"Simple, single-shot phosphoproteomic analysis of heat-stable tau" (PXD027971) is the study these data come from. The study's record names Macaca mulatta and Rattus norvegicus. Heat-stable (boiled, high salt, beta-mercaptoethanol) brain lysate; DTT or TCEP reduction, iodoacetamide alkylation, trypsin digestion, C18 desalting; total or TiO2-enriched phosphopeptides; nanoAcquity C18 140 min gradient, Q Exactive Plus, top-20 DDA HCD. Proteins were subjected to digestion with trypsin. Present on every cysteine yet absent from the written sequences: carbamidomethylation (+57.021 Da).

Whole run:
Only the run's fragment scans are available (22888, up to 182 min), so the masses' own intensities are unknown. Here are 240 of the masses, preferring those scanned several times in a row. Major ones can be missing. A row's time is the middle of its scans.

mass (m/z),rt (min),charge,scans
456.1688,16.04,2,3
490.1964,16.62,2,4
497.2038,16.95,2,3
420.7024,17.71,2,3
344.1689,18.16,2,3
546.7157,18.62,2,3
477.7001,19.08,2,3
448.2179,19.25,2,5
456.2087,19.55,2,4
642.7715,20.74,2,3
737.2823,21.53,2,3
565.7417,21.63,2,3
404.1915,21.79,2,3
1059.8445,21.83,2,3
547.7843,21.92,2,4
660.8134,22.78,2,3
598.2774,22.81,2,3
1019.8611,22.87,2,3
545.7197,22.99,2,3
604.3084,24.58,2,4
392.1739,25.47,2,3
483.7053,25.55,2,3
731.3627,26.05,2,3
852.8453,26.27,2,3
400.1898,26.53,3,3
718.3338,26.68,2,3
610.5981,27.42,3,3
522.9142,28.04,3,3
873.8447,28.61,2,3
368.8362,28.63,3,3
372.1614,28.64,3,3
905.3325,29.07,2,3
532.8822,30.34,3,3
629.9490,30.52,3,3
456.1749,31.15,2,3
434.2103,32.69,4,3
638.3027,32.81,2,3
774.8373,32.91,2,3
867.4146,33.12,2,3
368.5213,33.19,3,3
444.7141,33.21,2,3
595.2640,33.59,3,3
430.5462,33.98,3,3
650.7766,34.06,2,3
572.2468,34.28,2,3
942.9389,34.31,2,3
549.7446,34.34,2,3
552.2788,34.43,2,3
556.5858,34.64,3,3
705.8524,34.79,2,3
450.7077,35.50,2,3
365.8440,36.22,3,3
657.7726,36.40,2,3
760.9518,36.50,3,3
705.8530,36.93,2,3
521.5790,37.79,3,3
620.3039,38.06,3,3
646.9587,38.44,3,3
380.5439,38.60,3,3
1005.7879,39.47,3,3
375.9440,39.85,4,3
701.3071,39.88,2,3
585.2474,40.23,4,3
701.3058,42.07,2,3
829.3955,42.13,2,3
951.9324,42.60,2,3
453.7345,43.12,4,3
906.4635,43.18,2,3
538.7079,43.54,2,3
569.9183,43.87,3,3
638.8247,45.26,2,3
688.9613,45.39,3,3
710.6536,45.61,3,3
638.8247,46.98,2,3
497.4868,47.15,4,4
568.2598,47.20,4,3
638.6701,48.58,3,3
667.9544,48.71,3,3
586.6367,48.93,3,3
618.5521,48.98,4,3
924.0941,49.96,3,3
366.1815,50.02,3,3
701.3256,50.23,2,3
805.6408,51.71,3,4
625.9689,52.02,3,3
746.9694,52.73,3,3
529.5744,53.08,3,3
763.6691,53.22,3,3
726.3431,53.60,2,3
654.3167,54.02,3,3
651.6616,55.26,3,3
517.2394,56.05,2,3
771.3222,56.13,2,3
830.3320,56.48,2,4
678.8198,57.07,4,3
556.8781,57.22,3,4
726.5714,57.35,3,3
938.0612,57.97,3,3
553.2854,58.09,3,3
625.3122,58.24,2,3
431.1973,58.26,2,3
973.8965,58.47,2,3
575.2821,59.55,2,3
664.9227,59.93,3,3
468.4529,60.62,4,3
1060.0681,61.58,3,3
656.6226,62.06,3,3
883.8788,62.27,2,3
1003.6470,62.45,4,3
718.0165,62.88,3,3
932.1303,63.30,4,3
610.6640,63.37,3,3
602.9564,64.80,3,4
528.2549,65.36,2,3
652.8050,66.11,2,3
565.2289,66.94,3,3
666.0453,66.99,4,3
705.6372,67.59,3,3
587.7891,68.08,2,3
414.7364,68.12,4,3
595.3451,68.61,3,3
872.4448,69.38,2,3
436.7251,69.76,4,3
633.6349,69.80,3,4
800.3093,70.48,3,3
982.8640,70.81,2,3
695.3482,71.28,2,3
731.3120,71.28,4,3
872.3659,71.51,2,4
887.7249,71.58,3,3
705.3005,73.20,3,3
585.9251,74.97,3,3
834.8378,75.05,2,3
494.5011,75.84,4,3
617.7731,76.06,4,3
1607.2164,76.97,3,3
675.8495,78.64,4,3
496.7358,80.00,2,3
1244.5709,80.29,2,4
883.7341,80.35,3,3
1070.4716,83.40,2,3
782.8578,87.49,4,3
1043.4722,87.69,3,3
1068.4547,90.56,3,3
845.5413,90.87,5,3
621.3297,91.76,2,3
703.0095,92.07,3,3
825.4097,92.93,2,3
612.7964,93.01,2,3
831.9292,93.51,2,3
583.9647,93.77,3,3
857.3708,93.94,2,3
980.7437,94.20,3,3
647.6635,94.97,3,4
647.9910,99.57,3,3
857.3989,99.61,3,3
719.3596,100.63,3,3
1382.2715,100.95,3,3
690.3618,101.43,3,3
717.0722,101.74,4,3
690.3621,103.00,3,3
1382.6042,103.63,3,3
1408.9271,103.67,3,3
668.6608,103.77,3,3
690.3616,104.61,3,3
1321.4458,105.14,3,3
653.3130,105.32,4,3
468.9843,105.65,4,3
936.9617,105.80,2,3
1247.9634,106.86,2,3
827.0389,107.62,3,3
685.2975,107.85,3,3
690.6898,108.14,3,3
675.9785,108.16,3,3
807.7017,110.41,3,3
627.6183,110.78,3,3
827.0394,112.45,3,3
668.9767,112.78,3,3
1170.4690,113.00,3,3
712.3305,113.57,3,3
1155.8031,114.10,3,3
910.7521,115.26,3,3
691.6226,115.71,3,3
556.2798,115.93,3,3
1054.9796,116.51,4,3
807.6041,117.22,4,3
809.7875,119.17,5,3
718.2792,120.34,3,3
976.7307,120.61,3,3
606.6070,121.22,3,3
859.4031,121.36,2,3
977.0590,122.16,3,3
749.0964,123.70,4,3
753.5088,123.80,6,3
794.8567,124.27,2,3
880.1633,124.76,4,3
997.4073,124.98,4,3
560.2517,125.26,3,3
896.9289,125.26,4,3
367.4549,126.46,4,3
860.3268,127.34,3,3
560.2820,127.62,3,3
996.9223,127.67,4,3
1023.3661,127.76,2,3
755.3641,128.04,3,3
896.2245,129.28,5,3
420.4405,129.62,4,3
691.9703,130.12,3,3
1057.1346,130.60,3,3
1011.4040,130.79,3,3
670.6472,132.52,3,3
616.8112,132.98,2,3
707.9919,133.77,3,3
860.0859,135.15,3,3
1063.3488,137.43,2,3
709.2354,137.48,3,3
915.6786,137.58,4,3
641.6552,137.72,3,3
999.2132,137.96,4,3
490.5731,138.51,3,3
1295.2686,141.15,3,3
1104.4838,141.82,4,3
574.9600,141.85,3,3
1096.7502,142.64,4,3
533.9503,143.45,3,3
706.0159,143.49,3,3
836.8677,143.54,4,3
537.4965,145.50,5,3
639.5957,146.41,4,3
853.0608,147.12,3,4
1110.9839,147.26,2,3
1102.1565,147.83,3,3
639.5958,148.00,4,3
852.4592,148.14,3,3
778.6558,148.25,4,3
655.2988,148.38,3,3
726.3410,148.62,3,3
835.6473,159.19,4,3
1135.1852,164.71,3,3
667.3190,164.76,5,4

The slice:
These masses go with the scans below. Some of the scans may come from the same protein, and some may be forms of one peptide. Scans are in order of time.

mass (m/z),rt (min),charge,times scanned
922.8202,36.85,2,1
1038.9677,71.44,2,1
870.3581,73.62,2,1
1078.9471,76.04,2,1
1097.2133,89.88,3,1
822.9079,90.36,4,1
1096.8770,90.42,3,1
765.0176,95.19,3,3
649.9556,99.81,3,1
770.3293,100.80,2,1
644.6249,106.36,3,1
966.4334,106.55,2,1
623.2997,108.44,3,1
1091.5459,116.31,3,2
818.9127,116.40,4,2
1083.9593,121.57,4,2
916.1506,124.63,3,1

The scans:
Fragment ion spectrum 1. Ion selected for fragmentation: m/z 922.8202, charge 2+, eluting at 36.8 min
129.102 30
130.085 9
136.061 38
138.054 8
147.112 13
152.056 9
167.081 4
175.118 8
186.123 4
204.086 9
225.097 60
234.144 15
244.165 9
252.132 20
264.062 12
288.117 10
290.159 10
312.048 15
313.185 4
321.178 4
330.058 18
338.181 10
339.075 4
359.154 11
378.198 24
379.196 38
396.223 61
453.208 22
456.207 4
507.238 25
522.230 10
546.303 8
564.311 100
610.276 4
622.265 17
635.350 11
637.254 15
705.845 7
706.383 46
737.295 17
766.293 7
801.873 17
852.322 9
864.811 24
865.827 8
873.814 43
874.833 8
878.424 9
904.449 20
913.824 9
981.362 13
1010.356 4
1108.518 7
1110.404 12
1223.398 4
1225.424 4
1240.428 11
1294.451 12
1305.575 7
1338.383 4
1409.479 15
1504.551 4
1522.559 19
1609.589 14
Peak assignments:
147.112 → y1
234.144 → y2
321.178 → y3
378.198 → y4
507.238 → y5
622.265 → y6
737.295 → y7
852.322 → y8
981.362 → y9
1110.404 → y10
1225.424 → y11
225.097 → b2
338.181 → b3
453.208 → b4
1338.383 → b11
129.102 → y1-H2O
130.085 → y1-NH3
1294.451 → y12-H3PO4
1409.479 → y13-H3PO4
1522.559 → y14-H3PO4
1609.589 → y15-H3PO4
522.230 → b5-H3PO4
637.254 → b6-H3PO4
766.293 → b7-H3PO4
1010.356 → b9-H3PO4
1240.428 → b11-H3PO4
913.824 → p-H2O++
Rank 1: HSLDS[Phospho]DEEDDDEGSSK (99%)
From: CD2 antigen cytoplasmic tail-binding protein 2 (Cd2bp2, F7FJA7, Rattus norvegicus)

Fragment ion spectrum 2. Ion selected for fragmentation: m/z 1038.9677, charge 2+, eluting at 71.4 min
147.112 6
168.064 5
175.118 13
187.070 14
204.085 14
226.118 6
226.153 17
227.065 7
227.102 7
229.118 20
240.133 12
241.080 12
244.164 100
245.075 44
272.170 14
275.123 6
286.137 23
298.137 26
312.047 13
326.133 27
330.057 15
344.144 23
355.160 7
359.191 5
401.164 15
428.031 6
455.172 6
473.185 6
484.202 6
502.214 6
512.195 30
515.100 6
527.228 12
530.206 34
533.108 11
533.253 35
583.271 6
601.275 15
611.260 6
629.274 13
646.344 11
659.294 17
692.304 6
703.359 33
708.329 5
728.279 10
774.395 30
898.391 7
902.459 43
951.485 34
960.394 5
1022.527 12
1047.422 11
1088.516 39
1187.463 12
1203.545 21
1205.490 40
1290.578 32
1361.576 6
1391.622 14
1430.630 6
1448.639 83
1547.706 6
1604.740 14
Peak assignments:
147.112 → y1
244.164 → y2
359.191 → y3
533.253 → y5
646.344 → y6
703.359 → y7
774.395 → y8
902.459 → y10
1088.516 → y12
1203.545 → y13
1290.578 → y14
1391.622 → y15
1448.639 → y16
1547.706 → y17
1604.740 → y18
245.075 → b2
344.144 → b3
473.185 → b4
530.206 → b5
629.274 → b6
226.153 → y2-H2O
1430.630 → y16-H2O
227.065 → b2-H2O
326.133 → b3-H2O
455.172 → b4-H2O
512.195 → b5-H2O
611.260 → b6-H2O
502.214 → a5
601.275 → a6
187.070 → int. EG
229.118 → int. VE
286.137 → int. VEG
401.164 → int. DVEG
Rank 1: EDVEGVGTSDGEGAAGLSSDPK (99%)
From: Anaphase-promoting complex subunit CDC26 (Cdc26, Q6YDN7, Rattus norvegicus)

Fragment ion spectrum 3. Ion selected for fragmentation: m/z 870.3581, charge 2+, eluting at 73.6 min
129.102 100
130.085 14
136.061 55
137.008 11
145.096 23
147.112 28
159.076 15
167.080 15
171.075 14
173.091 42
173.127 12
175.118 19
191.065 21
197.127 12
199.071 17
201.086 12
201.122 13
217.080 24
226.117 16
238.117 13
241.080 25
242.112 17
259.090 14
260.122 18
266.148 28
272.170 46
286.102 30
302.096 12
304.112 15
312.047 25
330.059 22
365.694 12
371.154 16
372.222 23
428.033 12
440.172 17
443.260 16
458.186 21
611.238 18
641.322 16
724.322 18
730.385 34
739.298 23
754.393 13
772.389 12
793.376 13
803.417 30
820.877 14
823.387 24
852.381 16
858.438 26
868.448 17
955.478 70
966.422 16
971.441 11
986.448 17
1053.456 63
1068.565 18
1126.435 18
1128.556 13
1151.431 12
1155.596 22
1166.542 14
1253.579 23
Peak assignments:
147.112 → y1
1151.431 → y10
173.091 → b2
260.122 → b3
129.102 → y1-H2O
130.085 → y1-NH3
372.222 → y4-H3PO4
443.260 → y5-H3PO4
739.298 → y7-H3PO4
852.381 → y8-H3PO4
966.422 → y9-H3PO4
1053.456 → y10-H3PO4
1166.542 → y11-H3PO4
1253.579 → y12-H3PO4
242.112 → b3-H2O
371.154 → b4-H2O
458.186 → b5-H2O
145.096 → a2
286.102 → int. SES-H2O
304.112 → int. SES
Rank 1: TASESISNLS[Phospho]EAGS[Phospho]VK (99%)
From: CAP-Gly domain-containing linker protein 1 (Clip1, Q9JK25, Rattus norvegicus)

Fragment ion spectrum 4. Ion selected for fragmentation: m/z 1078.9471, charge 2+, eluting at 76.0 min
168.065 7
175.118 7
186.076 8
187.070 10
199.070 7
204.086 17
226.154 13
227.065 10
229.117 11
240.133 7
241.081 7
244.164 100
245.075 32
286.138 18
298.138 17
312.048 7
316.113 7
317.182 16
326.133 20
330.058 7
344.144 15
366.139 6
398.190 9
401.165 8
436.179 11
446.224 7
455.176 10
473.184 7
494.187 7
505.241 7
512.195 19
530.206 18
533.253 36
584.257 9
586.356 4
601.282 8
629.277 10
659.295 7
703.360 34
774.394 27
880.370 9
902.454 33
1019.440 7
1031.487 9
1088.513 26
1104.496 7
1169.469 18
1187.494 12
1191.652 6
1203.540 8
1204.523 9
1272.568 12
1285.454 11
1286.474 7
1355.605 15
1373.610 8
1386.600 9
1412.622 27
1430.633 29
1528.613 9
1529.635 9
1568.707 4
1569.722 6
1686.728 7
Relative to scan 2, the neutral mass is about 79.96 Da heavier. Recurring here: scan 2's b6, y2, y5, y7, y8, y10, y12 and y13. Shifted by that mass: scan 2's y16 to 1528.613.
Peak assignments:
244.164 → y2
446.224 → y4
533.253 → y5
703.360 → y7
774.394 → y8
902.454 → y10
1031.487 → y11
1088.513 → y12
1203.540 → y13
1528.613 → y16
245.075 → b2
344.144 → b3
473.184 → b4
530.206 → b5
629.277 → b6
226.154 → y2-H2O
1272.568 → y14-H3PO4
1373.610 → y15-H3PO4
1430.633 → y16-H3PO4
227.065 → b2-H2O
326.133 → b3-H2O
455.176 → b4-H2O
512.195 → b5-H2O
601.282 → a6
187.070 → int. EG
229.117 → int. VE
286.138 → int. VEG
401.165 → int. DVEG
Rank 1: EDVEGVGTS[Phospho]DGEGAAGLSSDPK (90%) / EDVEGVGT[Phospho]SDGEGAAGLSSDPK (10%)
Localization is not certain.
From: Anaphase-promoting complex subunit CDC26 (Cdc26, Q6YDN7, Rattus norvegicus)

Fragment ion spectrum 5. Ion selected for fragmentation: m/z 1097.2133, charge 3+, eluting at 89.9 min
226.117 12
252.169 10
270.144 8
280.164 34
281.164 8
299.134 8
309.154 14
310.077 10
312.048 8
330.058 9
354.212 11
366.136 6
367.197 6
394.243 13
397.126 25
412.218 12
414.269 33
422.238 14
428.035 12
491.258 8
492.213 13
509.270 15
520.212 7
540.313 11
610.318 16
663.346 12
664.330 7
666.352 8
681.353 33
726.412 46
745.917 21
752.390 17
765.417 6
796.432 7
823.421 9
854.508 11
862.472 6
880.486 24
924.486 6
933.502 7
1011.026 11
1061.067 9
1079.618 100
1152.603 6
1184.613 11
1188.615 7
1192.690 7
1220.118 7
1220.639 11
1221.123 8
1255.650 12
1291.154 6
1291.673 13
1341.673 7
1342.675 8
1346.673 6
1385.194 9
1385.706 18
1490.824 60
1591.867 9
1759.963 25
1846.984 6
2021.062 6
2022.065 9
Peak assignments:
414.269 → y4
726.412 → y7
854.508 → y8
1079.618 → y10
540.313 → y10++
1192.690 → y11
1490.824 → y14
745.917 → y14++
1591.867 → y15
796.432 → y15++
1759.963 → y17
880.486 → y17++
1846.984 → y18
2021.062 → y20
1011.026 → y20++
1184.613 → y23++
1220.118 → y24++
1255.650 → y25++
1291.154 → y26++
1341.673 → y27++
1385.194 → y28++
310.077 → b3
520.212 → b5
1152.603 → y23-CH4SO++
309.154 → b4-H3PO4
422.238 → b5-H3PO4
509.270 → b6-H3PO4
610.318 → b7-H3PO4
681.353 → b8-H3PO4
752.390 → b9-H3PO4
823.421 → b10-H3PO4
924.486 → b11-H3PO4
226.117 → int. PQ
270.144 → int. PAT
299.134 → int. PSN
354.212 → int. PQK
367.197 → int. PATP
412.218 → int. PSNI
666.352 → int. PQKPSQ
1385.706 → y28++ isotope
2022.065 → y20 isotope
Rank 1: AAS[Phospho]PLSTAAATM[Oxidation]VSSSPATPSNIPQKPSQPVAK via the M+1 peak (99%)
From: CAP-Gly domain-containing linker protein 1 (Clip1, Q9JK25, Rattus norvegicus)

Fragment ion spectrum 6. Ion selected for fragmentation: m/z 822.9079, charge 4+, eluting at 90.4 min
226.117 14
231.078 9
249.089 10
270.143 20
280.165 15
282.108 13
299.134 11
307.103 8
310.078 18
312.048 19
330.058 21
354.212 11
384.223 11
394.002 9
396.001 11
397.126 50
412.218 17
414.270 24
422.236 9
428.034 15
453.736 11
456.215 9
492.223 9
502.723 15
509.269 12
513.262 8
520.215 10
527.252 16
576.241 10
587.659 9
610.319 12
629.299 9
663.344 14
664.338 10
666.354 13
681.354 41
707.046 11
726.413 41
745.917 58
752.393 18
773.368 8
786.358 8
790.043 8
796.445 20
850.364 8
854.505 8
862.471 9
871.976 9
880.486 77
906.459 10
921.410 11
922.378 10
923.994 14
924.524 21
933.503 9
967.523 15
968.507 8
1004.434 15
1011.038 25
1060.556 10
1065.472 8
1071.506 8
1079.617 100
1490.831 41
Peak assignments:
414.270 → y4
726.413 → y7
854.505 → y8
1079.617 → y10
1490.831 → y14
745.917 → y14++
796.445 → y15++
880.486 → y17++
923.994 → y18++
967.523 → y19++
1011.038 → y20++
1060.556 → y21++
310.078 → b3
520.215 → b5
850.364 → b9
921.410 → b10
871.976 → y17-NH3++
422.236 → b5-H3PO4
509.269 → b6-H3PO4
610.319 → b7-H3PO4
681.354 → b8-H3PO4
752.393 → b9-H3PO4
1004.434 → b11-H2O
1071.506 → b12-H3PO4
492.223 → a5
226.117 → int. PQ
231.078 → int. TM[Oxidation]-H2O
249.089 → int. TM[Oxidation]
270.143 → int. PAT
299.134 → int. PSN
354.212 → int. PQK
412.218 → int. PSNI
666.354 → int. PQKPSQ
Rank 1: AAS[Phospho]PLSTAAATM[Oxidation]VSSSPATPSNIPQKPSQPVAK (98%)
From: CAP-Gly domain-containing linker protein 1 (Clip1, Q9JK25, Rattus norvegicus)

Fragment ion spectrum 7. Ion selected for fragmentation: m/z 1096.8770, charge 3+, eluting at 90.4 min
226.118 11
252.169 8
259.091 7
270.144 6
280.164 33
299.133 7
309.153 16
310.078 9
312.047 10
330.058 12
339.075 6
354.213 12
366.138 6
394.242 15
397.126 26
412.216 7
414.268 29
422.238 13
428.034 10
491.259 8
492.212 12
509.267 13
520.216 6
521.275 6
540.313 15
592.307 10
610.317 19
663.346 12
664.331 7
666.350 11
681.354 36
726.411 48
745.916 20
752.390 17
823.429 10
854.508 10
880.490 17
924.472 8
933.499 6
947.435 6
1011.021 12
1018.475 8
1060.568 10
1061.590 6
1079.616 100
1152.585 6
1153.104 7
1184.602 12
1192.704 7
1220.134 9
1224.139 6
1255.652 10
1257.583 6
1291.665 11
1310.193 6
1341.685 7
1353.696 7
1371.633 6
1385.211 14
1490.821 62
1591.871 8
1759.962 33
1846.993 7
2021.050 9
Same neutral mass as scan 6, in a different charge state and at about the same time. Shared peaks include that scan's y7, y8, y10, y14, y14++, y17++, y20++ and y21++.
Peak assignments:
414.268 → y4
726.411 → y7
854.508 → y8
1079.616 → y10
540.313 → y10++
1192.704 → y11
1490.821 → y14
745.916 → y14++
1591.871 → y15
1759.962 → y17
880.490 → y17++
1846.993 → y18
2021.050 → y20
1011.021 → y20++
1060.568 → y21++
1184.602 → y23++
1220.134 → y24++
1255.652 → y25++
1341.685 → y27++
1385.211 → y28++
310.078 → b3
520.216 → b5
1061.590 → y10-H2O
309.153 → b4-H3PO4
422.238 → b5-H3PO4
509.267 → b6-H3PO4
610.317 → b7-H3PO4
681.354 → b8-H3PO4
752.390 → b9-H3PO4
823.429 → b10-H3PO4
924.472 → b11-H3PO4
226.118 → int. PQ
270.144 → int. PAT
299.133 → int. PSN
354.213 → int. PQK
412.216 → int. PSNI
666.350 → int. PQKPSQ
Rank 1: AAS[Phospho]PLSTAAATM[Oxidation]VSSSPATPSNIPQKPSQPVAK (99%)
From: CAP-Gly domain-containing linker protein 1 (Clip1, Q9JK25, Rattus norvegicus)

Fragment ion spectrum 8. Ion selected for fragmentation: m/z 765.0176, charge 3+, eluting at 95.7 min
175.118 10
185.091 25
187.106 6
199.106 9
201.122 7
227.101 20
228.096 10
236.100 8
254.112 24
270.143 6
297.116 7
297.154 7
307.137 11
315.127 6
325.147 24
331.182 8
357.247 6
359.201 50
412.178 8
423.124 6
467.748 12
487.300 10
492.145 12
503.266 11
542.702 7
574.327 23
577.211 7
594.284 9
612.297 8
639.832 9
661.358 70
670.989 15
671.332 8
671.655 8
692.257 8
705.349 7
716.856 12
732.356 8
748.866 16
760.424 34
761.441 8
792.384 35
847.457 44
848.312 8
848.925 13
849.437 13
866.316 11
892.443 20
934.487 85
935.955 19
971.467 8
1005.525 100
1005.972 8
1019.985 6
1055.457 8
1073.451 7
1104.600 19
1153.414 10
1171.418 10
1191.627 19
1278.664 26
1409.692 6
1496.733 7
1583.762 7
Peak assignments:
175.118 → y1
359.201 → y3
487.300 → y4
574.327 → y5
661.358 → y6
331.182 → y6++
760.424 → y7
847.457 → y8
934.487 → y9
467.748 → y9++
1005.525 → y10
503.266 → y10++
1104.600 → y11
1191.627 → y12
1278.664 → y13
639.832 → y13++
1409.692 → y14
705.349 → y14++
1496.733 → y15
748.866 → y15++
1583.762 → y16
792.384 → y16++
848.925 → y17++
892.443 → y18++
935.955 → y19++
971.467 → y20++
185.091 → b2
423.124 → b4
254.112 → b3-H3PO4
325.147 → b4-H3PO4
412.178 → b5-H3PO4
492.145 → b5-H2O
612.297 → b7-H3PO4
692.257 → b7-H2O
866.316 → b9-H2O
1171.418 → b12-H2O
732.356 → p-H3PO4+++
187.106 → int. SV
201.122 → int. SL
Rank 1: SPS[Phospho]ASSLSSMSSVASSVSSKPSR (95%)
From: CAP-Gly domain-containing linker protein 1 (Clip1, Q9JK25, Rattus norvegicus)

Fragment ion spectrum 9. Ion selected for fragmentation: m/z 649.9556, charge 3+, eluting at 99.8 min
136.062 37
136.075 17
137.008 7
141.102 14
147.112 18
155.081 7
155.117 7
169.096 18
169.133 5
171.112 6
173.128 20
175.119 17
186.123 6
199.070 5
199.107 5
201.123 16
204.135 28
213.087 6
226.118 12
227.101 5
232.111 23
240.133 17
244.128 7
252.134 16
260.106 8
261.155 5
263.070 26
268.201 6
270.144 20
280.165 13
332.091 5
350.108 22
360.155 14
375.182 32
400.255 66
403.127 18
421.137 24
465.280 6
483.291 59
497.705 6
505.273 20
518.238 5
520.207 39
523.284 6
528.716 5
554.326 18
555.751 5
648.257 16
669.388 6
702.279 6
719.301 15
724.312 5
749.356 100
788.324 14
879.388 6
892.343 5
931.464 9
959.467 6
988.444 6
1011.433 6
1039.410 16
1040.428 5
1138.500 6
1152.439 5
Peak assignments:
147.112 → y1
204.135 → y2
400.255 → y4
749.356 → y7
375.182 → y7++
263.070 → b2
421.137 → b4
520.207 → b5
648.257 → b6
719.301 → b7
186.123 → y2-H2O
483.291 → y5-H3PO4
554.326 → y6-H3PO4
931.464 → y9-H3PO4
1011.433 → y9-H2O
199.070 → b2-CH4SO
332.091 → b3-H2O
403.127 → b4-H2O
702.279 → b7-NH3
788.324 → b8-H2O
988.444 → b10-H3PO4
141.102 → int. PA-CO
169.096 → int. PA
171.112 → int. AV
173.128 → int. SL-CO
201.123 → int. SL
350.108 → int. PAT[Phospho]
Rank 1: M[Oxidation]DSAVQASLS[Phospho]LPAT[Phospho]PVGK (95%)
From: Nuclear distribution protein nudE-like 1 (Ndel1, Q78PB6, Rattus norvegicus)

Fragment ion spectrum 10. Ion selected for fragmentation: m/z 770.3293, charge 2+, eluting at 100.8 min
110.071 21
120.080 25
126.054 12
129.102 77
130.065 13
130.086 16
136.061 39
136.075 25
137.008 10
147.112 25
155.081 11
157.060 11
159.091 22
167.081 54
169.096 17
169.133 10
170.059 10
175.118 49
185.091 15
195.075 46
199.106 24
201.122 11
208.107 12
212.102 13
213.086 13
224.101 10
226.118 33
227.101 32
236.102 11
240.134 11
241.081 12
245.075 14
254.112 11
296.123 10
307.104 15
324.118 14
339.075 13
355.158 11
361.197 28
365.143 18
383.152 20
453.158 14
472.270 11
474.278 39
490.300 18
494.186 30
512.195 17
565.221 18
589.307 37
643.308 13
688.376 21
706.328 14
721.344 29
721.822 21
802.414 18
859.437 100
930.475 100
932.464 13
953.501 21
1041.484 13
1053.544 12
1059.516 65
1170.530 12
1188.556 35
Peak assignments: -
Rank 1: unidentified

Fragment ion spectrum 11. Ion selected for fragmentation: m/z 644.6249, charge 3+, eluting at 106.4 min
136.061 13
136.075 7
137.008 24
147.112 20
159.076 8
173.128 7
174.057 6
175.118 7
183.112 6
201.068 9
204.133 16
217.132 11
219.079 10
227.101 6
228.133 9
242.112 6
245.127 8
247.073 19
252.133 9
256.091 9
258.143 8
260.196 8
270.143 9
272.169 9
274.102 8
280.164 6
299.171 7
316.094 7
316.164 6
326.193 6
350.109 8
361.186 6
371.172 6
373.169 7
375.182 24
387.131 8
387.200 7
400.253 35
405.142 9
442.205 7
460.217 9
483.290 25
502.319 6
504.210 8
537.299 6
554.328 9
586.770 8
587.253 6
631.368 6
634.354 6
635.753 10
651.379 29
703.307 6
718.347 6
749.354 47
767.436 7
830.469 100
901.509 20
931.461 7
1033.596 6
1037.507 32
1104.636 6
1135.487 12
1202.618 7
Against scan 9, the neutral mass is about 15.99 Da lighter. Recurring here: scan 9's y1, y2, y4, y7 and y7++. Shifted by that mass: that scan's b2 to 247.073, b4 to 405.142, b5 to 504.210, b7 to 703.307.
Peak assignments:
147.112 → y1
204.133 → y2
400.253 → y4
749.354 → y7
375.182 → y7++
247.073 → b2
405.142 → b4
504.210 → b5
703.307 → b7
483.290 → y5-H3PO4
554.328 → y6-H3PO4
651.379 → y7-H3PO4
326.193 → y7-H3PO4++
931.461 → y9-H3PO4
1202.618 → y12-H3PO4
316.094 → b3-H2O
387.131 → b4-H2O
219.079 → a2
256.091 → int. DSA-H2O
258.143 → int. SAV
274.102 → int. DSA
299.171 → int. AVQ
350.109 → int. PAT[Phospho]
373.169 → int. DSAV
Rank 1: MDSAVQASLS[Phospho]LPAT[Phospho]PVGK (75%) / MDSAVQAS[Phospho]LSLPAT[Phospho]PVGK (20%)
Localization is not certain.
From: Nuclear distribution protein nudE-like 1 (Ndel1, Q78PB6, Rattus norvegicus)

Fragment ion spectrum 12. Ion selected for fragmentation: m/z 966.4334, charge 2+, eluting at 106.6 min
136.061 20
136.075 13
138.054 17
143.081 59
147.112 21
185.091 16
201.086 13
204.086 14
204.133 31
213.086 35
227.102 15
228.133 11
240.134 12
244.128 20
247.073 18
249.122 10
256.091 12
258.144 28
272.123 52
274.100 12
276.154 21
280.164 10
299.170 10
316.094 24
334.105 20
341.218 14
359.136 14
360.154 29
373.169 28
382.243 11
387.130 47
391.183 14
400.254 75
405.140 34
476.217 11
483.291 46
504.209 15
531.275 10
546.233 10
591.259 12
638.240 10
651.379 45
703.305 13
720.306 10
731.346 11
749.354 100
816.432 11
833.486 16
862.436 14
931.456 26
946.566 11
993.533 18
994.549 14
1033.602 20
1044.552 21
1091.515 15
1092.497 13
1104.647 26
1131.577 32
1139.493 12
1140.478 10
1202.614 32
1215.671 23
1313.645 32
Against scan 9, the neutral mass is about 15.99 Da lighter. The peaks in common include scan 9's y1, y2, y4 and y7. Moved by the same mass: that scan's b2 to 247.073, b4 to 405.140, b5 to 504.209, b7 to 703.305.
Peak assignments:
147.112 → y1
204.133 → y2
400.254 → y4
749.354 → y7
862.436 → y8
247.073 → b2
334.105 → b3
405.140 → b4
504.209 → b5
703.305 → b7
382.243 → y4-H2O
483.291 → y5-H3PO4
651.379 → y7-H3PO4
731.346 → y7-H2O
931.456 → y9-H3PO4
1131.577 → y11-H3PO4
1202.614 → y12-H3PO4
316.094 → b3-H2O
387.130 → b4-H2O
476.217 → a5
228.133 → int. VQ
240.134 → int. SAV-H2O
256.091 → int. DSA-H2O
258.144 → int. SAV
274.100 → int. DSA
299.170 → int. AVQ
373.169 → int. DSAV
546.233 → int. PAT[Phospho]PV
Rank 1: MDSAVQASLS[Phospho]LPAT[Phospho]PVGK (85%) / MDSAVQAS[Phospho]LSLPAT[Phospho]PVGK (10%)
Localization is not certain.
From: Nuclear distribution protein nudE-like 1 (Ndel1, Q78PB6, Rattus norvegicus)

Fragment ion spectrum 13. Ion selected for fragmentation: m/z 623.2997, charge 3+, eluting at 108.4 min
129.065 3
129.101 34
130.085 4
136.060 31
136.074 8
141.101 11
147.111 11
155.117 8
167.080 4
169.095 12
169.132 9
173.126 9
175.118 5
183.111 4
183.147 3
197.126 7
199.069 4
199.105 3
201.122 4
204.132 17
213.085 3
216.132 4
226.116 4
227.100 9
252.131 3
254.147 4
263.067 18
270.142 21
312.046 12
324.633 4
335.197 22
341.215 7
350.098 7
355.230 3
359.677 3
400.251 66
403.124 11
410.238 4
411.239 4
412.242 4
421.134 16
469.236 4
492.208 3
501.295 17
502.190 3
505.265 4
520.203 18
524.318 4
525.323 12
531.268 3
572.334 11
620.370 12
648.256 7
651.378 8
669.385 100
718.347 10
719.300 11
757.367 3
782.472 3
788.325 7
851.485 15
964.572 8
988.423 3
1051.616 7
Against scan 9, this peptide measures about 79.97 Da lighter. The peaks in common include that scan's b2, b4, b5, b6, b7, y1, y2 and y4. Moved by the same mass, divided by the ion's charge: that scan's y7 to 669.385, y7++ to 335.197.
Peak assignments:
147.111 → y1
204.132 → y2
400.251 → y4
501.295 → y5
572.334 → y6
669.385 → y7
335.197 → y7++
782.472 → y8
263.067 → b2
350.098 → b3
421.134 → b4
520.203 → b5
648.256 → b6
719.300 → b7
129.101 → y1-H2O
130.085 → y1-NH3
651.378 → y7-H2O
851.485 → y9-H3PO4
964.572 → y10-H3PO4
199.069 → b2-CH4SO
403.124 → b4-H2O
502.190 → b5-H2O
988.423 → b10-H3PO4
492.208 → a5
141.101 → int. PA-CO
169.095 → int. PA
169.132 → int. PV-CO
173.126 → int. SL-CO
183.111 → int. SL-H2O
197.126 → int. PV
199.105 → int. TP
201.122 → int. SL
252.131 → int. PAT-H2O
254.147 → int. PVG
270.142 → int. PAT
Rank 1: M[Oxidation]DSAVQASLS[Phospho]LPATPVGK (95%)
From: Nuclear distribution protein nudE-like 1 (Ndel1, Q78PB6, Rattus norvegicus)

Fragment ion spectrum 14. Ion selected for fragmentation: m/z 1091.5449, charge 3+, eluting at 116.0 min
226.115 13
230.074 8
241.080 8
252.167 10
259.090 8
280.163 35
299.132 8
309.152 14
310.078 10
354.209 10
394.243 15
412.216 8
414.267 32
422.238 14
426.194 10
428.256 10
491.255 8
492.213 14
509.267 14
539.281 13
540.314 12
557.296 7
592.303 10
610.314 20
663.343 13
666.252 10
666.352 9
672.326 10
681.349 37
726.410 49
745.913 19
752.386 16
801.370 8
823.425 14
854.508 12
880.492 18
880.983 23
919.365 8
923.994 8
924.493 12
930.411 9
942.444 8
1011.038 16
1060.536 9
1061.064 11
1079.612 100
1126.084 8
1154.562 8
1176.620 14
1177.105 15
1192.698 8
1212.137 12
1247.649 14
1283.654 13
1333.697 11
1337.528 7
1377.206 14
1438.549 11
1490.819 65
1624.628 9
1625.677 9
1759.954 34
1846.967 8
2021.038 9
Relative to scan 6, the neutral mass is about 15.99 Da lighter. The peaks in common include scan 6's y7, y8, y10, y14, y14++, y17++, y18++ and y20++.
Peak assignments:
414.267 → y4
726.410 → y7
854.508 → y8
1079.612 → y10
540.314 → y10++
1192.698 → y11
1490.819 → y14
745.913 → y14++
1759.954 → y17
880.492 → y17++
1846.967 → y18
923.994 → y18++
2021.038 → y20
1011.038 → y20++
1126.084 → y22++
1176.620 → y23++
1212.137 → y24++
1247.649 → y25++
1333.697 → y27++
1377.206 → y28++
310.078 → b3
309.152 → b4-H3PO4
422.238 → b5-H3PO4
509.267 → b6-H3PO4
610.314 → b7-H3PO4
681.349 → b8-H3PO4
752.386 → b9-H3PO4
823.425 → b10-H3PO4
924.493 → b11-H3PO4
1154.562 → b13-H3PO4
226.115 → int. PQ
299.132 → int. PSN
354.209 → int. PQK
412.216 → int. PSNI
666.352 → int. PQKPSQ
Rank 1: AAS[Phospho]PLSTAAATMVSSSPATPSNIPQKPSQPVAK (99%)
From: CAP-Gly domain-containing linker protein 1 (Clip1, Q9JK25, Rattus norvegicus)

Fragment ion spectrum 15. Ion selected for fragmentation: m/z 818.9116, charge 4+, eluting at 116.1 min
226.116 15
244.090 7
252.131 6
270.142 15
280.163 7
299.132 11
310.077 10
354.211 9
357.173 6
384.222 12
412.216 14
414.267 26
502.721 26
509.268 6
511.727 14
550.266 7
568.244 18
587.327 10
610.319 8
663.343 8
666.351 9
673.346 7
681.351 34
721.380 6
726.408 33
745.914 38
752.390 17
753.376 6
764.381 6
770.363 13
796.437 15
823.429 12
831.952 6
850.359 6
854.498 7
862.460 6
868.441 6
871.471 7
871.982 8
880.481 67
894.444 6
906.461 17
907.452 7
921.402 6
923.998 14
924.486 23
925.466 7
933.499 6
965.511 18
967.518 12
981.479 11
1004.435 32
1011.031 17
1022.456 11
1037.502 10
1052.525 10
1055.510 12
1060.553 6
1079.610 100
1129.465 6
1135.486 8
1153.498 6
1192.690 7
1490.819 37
Same neutral mass as scan 14, at another charge and at about the same time. Recurring here: scan 14's y8, y10, y11, y14, y14++, y17++, y18++ and y20++.
Peak assignments:
414.267 → y4
726.408 → y7
854.498 → y8
1079.610 → y10
1192.690 → y11
1490.819 → y14
745.914 → y14++
796.437 → y15++
831.952 → y16++
880.481 → y17++
587.327 → y17+++
923.998 → y18++
967.518 → y19++
1011.031 → y20++
1060.553 → y21++
310.077 → b3
850.359 → b9
921.402 → b10
1022.456 → b11
1153.498 → b12
871.471 → y17-H2O++
871.982 → y17-NH3++
509.268 → b6-H3PO4
610.319 → b7-H3PO4
681.351 → b8-H3PO4
752.390 → b9-H3PO4
823.429 → b10-H3PO4
924.486 → b11-H3PO4
1004.435 → b11-H2O
1055.510 → b12-H3PO4
1135.486 → b12-H2O
226.116 → int. PQ
252.131 → int. PAT-H2O
270.142 → int. PAT
299.132 → int. PSN
354.211 → int. PQK
357.173 → int. SPAT
412.216 → int. PSNI
666.351 → int. PQKPSQ
Rank 1: AAS[Phospho]PLSTAAATMVSSSPATPSNIPQKPSQPVAK (90%) / AASPLS[Phospho]TAAATMVSSSPATPSNIPQKPSQPVAK (5%)
Localization is not certain.
From: CAP-Gly domain-containing linker protein 1 (Clip1, Q9JK25, Rattus norvegicus)

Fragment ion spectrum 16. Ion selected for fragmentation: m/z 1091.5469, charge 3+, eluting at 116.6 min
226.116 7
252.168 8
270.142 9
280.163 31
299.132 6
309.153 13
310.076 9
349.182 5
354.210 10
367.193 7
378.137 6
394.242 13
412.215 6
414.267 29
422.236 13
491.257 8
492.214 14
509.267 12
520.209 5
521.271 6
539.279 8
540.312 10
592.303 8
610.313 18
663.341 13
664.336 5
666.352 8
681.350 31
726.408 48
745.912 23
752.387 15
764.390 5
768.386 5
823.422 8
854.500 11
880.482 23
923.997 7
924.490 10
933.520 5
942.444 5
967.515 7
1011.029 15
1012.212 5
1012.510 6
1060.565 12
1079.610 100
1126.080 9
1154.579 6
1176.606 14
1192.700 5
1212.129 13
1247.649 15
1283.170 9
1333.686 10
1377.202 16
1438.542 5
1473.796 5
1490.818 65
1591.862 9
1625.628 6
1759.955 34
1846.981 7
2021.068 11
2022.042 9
The same neutral mass as scan 15, at another charge and at about the same time. Shared peaks include scan 15's y11, y14, y14++, y17++, y18++, y19++, y20++ and y21++.
Peak assignments:
414.267 → y4
726.408 → y7
854.500 → y8
1079.610 → y10
540.312 → y10++
1192.700 → y11
1490.818 → y14
745.912 → y14++
1591.862 → y15
1759.955 → y17
880.482 → y17++
1846.981 → y18
923.997 → y18++
967.515 → y19++
2021.068 → y20
1011.029 → y20++
1060.565 → y21++
1126.080 → y22++
1176.606 → y23++
1212.129 → y24++
1247.649 → y25++
1283.170 → y26++
1333.686 → y27++
1377.202 → y28++
310.076 → b3
520.209 → b5
1473.796 → y14-NH3
309.153 → b4-H3PO4
422.236 → b5-H3PO4
509.267 → b6-H3PO4
610.313 → b7-H3PO4
681.350 → b8-H3PO4
752.387 → b9-H3PO4
823.422 → b10-H3PO4
1154.579 → b13-H3PO4
492.214 → a5
226.116 → int. PQ
270.142 → int. PAT
299.132 → int. PSN
354.210 → int. PQK
367.193 → int. PATP
378.137 → int. S[Phospho]PL
412.215 → int. PSNI
666.352 → int. PQKPSQ
Rank 1: AAS[Phospho]PLSTAAATMVSSSPATPSNIPQKPSQPVAK (99%)
From: CAP-Gly domain-containing linker protein 1 (Clip1, Q9JK25, Rattus norvegicus)

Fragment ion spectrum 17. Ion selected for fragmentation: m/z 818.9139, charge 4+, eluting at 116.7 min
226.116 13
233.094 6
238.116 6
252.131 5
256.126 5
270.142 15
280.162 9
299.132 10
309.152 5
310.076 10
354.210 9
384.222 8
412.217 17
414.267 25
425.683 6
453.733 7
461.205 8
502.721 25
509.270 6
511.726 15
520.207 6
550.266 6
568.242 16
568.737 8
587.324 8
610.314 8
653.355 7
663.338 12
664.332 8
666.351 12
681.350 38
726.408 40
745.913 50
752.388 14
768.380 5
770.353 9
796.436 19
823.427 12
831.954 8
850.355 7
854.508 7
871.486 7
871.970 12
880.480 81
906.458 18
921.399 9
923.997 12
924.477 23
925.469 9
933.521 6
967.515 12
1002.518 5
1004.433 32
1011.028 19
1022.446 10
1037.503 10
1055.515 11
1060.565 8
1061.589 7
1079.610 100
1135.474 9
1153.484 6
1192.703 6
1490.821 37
The same neutral mass as scan 16, in a different charge state and at about the same time. Shared peaks include scan 16's y11, y14, y14++, y17++, y18++, y19++, y20++ and y21++.
Peak assignments:
414.267 → y4
726.408 → y7
854.508 → y8
1079.610 → y10
1192.703 → y11
1490.821 → y14
745.913 → y14++
796.436 → y15++
831.954 → y16++
880.480 → y17++
587.324 → y17+++
923.997 → y18++
967.515 → y19++
1011.028 → y20++
1060.565 → y21++
310.076 → b3
520.207 → b5
850.355 → b9
921.399 → b10
1022.446 → b11
1153.484 → b12
871.970 → y17-NH3++
1002.518 → y20-NH3++
309.152 → b4-H3PO4
509.270 → b6-H3PO4
610.314 → b7-H3PO4
681.350 → b8-H3PO4
752.388 → b9-H3PO4
823.427 → b10-H3PO4
924.477 → b11-H3PO4
1004.433 → b11-H2O
1055.515 → b12-H3PO4
1135.474 → b12-H2O
226.116 → int. PQ
233.094 → int. TM
238.116 → int. SPA-H2O
252.131 → int. PAT-H2O
256.126 → int. SPA
270.142 → int. PAT
299.132 → int. PSN
354.210 → int. PQK
412.217 → int. PSNI
666.351 → int. PQKPSQ
Rank 1: AAS[Phospho]PLSTAAATMVSSSPATPSNIPQKPSQPVAK (95%)
From: CAP-Gly domain-containing linker protein 1 (Clip1, Q9JK25, Rattus norvegicus)

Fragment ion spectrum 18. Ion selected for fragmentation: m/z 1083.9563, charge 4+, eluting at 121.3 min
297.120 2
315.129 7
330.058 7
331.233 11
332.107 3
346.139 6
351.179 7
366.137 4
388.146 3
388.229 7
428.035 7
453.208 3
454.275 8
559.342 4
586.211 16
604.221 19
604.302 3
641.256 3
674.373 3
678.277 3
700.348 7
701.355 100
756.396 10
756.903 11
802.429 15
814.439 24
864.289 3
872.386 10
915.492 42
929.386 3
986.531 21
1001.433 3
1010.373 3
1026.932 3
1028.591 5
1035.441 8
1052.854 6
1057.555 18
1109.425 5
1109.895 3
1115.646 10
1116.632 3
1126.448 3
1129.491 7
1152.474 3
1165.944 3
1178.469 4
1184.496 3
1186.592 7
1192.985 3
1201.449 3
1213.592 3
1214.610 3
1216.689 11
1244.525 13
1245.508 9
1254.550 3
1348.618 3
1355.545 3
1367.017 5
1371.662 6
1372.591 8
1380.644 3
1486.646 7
Peak assignments:
388.229 → y4
604.302 → y6
701.355 → y7
351.179 → y7++
814.439 → y8
915.492 → y9
986.531 → y10
1057.555 → y11
1186.592 → y12
1371.662 → y14
453.208 → b4
864.289 → b7
1052.854 → b18++
1165.944 → b20++
1201.449 → b21++
1367.017 → b24++
1010.373 → b9-H3PO4
1152.474 → b21-H3PO4++
297.120 → int. EGQ-H2O
315.129 → int. EGQ
332.107 → int. SED
Rank 1: HSLDS[Phospho]DEEDDDEGSSKYDILASEDVEGQEAATLPSEGGVR via the M+1 peak (60%) / HSLDSDEEDDDEGSS[Phospho]KYDILASEDVEGQEAATLPSEGGVR via the M+1 peak (10%) / HSLDSDEEDDDEGS[Phospho]SKYDILASEDVEGQEAATLPSEGGVR via the M+1 peak (10%)
Localization is not certain.
From: CD2 antigen cytoplasmic tail-binding protein 2 (Cd2bp2, F7FJA7, Rattus norvegicus), if the peptide is right

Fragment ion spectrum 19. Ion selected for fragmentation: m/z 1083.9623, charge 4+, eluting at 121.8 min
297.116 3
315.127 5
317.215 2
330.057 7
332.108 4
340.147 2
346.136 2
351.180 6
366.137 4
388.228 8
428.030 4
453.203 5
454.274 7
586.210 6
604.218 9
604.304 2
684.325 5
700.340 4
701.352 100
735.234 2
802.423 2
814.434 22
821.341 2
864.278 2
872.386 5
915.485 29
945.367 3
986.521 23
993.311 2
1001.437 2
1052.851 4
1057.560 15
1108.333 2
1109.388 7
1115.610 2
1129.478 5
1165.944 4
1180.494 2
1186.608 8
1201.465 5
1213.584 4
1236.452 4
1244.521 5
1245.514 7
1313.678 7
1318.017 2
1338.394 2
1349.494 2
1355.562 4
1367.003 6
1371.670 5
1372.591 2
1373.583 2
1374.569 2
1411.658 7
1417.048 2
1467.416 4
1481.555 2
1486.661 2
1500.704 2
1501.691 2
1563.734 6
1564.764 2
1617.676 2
Peak assignments:
388.228 → y4
604.304 → y6
701.352 → y7
351.180 → y7++
814.434 → y8
915.485 → y9
986.521 → y10
1057.560 → y11
1186.608 → y12
1371.670 → y14
1500.704 → y15
453.203 → b4
735.234 → b6
864.278 → b7
993.311 → b8
1108.333 → b9
1338.394 → b11
1467.416 → b12
1052.851 → b18++
1109.388 → b19++
1165.944 → b20++
1201.465 → b21++
1367.003 → b24++
684.325 → y7-NH3
1236.452 → b22-NH3++
1318.017 → b24-H3PO4++
297.116 → int. EGQ-H2O
315.127 → int. EGQ
332.108 → int. SED
Rank 1: HSLDS[Phospho]DEEDDDEGSSKYDILASEDVEGQEAATLPSEGGVR via the M+1 peak (85%) / HS[Phospho]LDSDEEDDDEGSSKYDILASEDVEGQEAATLPSEGGVR via the M+1 peak (10%)
Localization is not certain.
From: CD2 antigen cytoplasmic tail-binding protein 2 (Cd2bp2, F7FJA7, Rattus norvegicus)

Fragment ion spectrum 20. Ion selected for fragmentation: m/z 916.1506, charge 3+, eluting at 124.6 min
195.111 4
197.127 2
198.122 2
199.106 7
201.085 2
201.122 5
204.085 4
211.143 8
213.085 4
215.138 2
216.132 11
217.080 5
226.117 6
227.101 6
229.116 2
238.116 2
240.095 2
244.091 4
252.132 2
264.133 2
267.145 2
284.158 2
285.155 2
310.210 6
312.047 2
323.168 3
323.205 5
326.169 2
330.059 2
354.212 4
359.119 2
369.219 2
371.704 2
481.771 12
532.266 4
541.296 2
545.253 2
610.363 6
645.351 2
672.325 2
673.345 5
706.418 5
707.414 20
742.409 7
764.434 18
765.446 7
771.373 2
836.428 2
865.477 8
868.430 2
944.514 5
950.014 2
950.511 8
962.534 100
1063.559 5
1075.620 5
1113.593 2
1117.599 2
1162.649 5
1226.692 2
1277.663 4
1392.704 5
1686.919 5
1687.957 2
Peak assignments:
610.363 → y5
707.414 → y6
354.212 → y6++
764.434 → y7
865.477 → y8
962.534 → y9
481.771 → y9++
1075.620 → y10
1162.649 → y11
1277.663 → y12
1392.704 → y13
216.132 → b2
1113.593 → b10
1226.692 → b11
836.428 → b15++
944.514 → y9-H2O
198.122 → b2-H2O
199.106 → b2-NH3
285.155 → b3-H3PO4
706.418 → b7-H3PO4
1686.919 → b16-H3PO4
195.111 → int. PP
197.127 → int. VP
201.122 → int. SL
211.143 → int. PI
226.117 → int. PQ
244.091 → int. QD
252.132 → int. GPP
310.210 → int. VPI
323.168 → int. PPQ
323.205 → int. PPK
359.119 → int. QDD
Rank 1: SKS[Phospho]PPKVPIVIQDDSLPTGPPPQIR (85%)
From: SUZ RNA-binding domain-containing (Szrd1, Q5XIA2, Rattus norvegicus)

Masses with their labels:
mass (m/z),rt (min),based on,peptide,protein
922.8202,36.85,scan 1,HSLDS[Phospho]DEEDDDEGSSK,Cd2bp2
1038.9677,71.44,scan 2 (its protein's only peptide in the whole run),EDVEGVGTSDGEGAAGLSSDPK,Cdc26 (rests on one peptide)
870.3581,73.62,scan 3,TASESISNLS[Phospho]EAGS[Phospho]VK,Clip1
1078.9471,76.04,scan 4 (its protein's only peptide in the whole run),EDVEGVGTS[Phospho]DGEGAAGLSSDPK (site uncertain),Cdc26 (rests on one peptide)
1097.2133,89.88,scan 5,AAS[Phospho]PLSTAAATM[Oxidation]VSSSPATPSNIPQKPSQPVAK via the M+1 peak,Clip1
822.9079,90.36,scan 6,AAS[Phospho]PLSTAAATM[Oxidation]VSSSPATPSNIPQKPSQPVAK,Clip1
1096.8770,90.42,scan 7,AAS[Phospho]PLSTAAATM[Oxidation]VSSSPATPSNIPQKPSQPVAK,Clip1
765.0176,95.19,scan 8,SPS[Phospho]ASSLSSMSSVASSVSSKPSR,Clip1
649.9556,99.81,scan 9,M[Oxidation]DSAVQASLS[Phospho]LPAT[Phospho]PVGK,Ndel1
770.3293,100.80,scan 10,no label,-
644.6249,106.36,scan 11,MDSAVQASLS[Phospho]LPAT[Phospho]PVGK (site uncertain),Ndel1
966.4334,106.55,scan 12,MDSAVQASLS[Phospho]LPAT[Phospho]PVGK (site uncertain),Ndel1
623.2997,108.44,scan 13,M[Oxidation]DSAVQASLS[Phospho]LPATPVGK,Ndel1
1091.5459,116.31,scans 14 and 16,AAS[Phospho]PLSTAAATMVSSSPATPSNIPQKPSQPVAK,Clip1
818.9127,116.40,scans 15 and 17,AAS[Phospho]PLSTAAATMVSSSPATPSNIPQKPSQPVAK,Clip1
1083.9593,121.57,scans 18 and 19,HSLDS[Phospho]DEEDDDEGSSKYDILASEDVEGQEAATLPSEGGVR via the M+1 peak (site uncertain),Cd2bp2
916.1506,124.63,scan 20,SKS[Phospho]PPKVPIVIQDDSLPTGPPPQIR,Szrd1

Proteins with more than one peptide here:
- Scans 1 and 19: 2 peptides of CD2 antigen cytoplasmic tail-binding protein 2 (Cd2bp2, F7FJA7, Rattus norvegicus). These scans cover residues 45-84 of its 340 residues. Scan 18 may belong here too.
- Scans 3, 5, 6, 7, 8, 14, 15, 16 and 17: 3 peptides of CAP-Gly domain-containing linker protein 1 (Clip1, Q9JK25, Rattus norvegicus). These scans cover residues 144-176, 190-205 and 309-331 of its 1320 residues.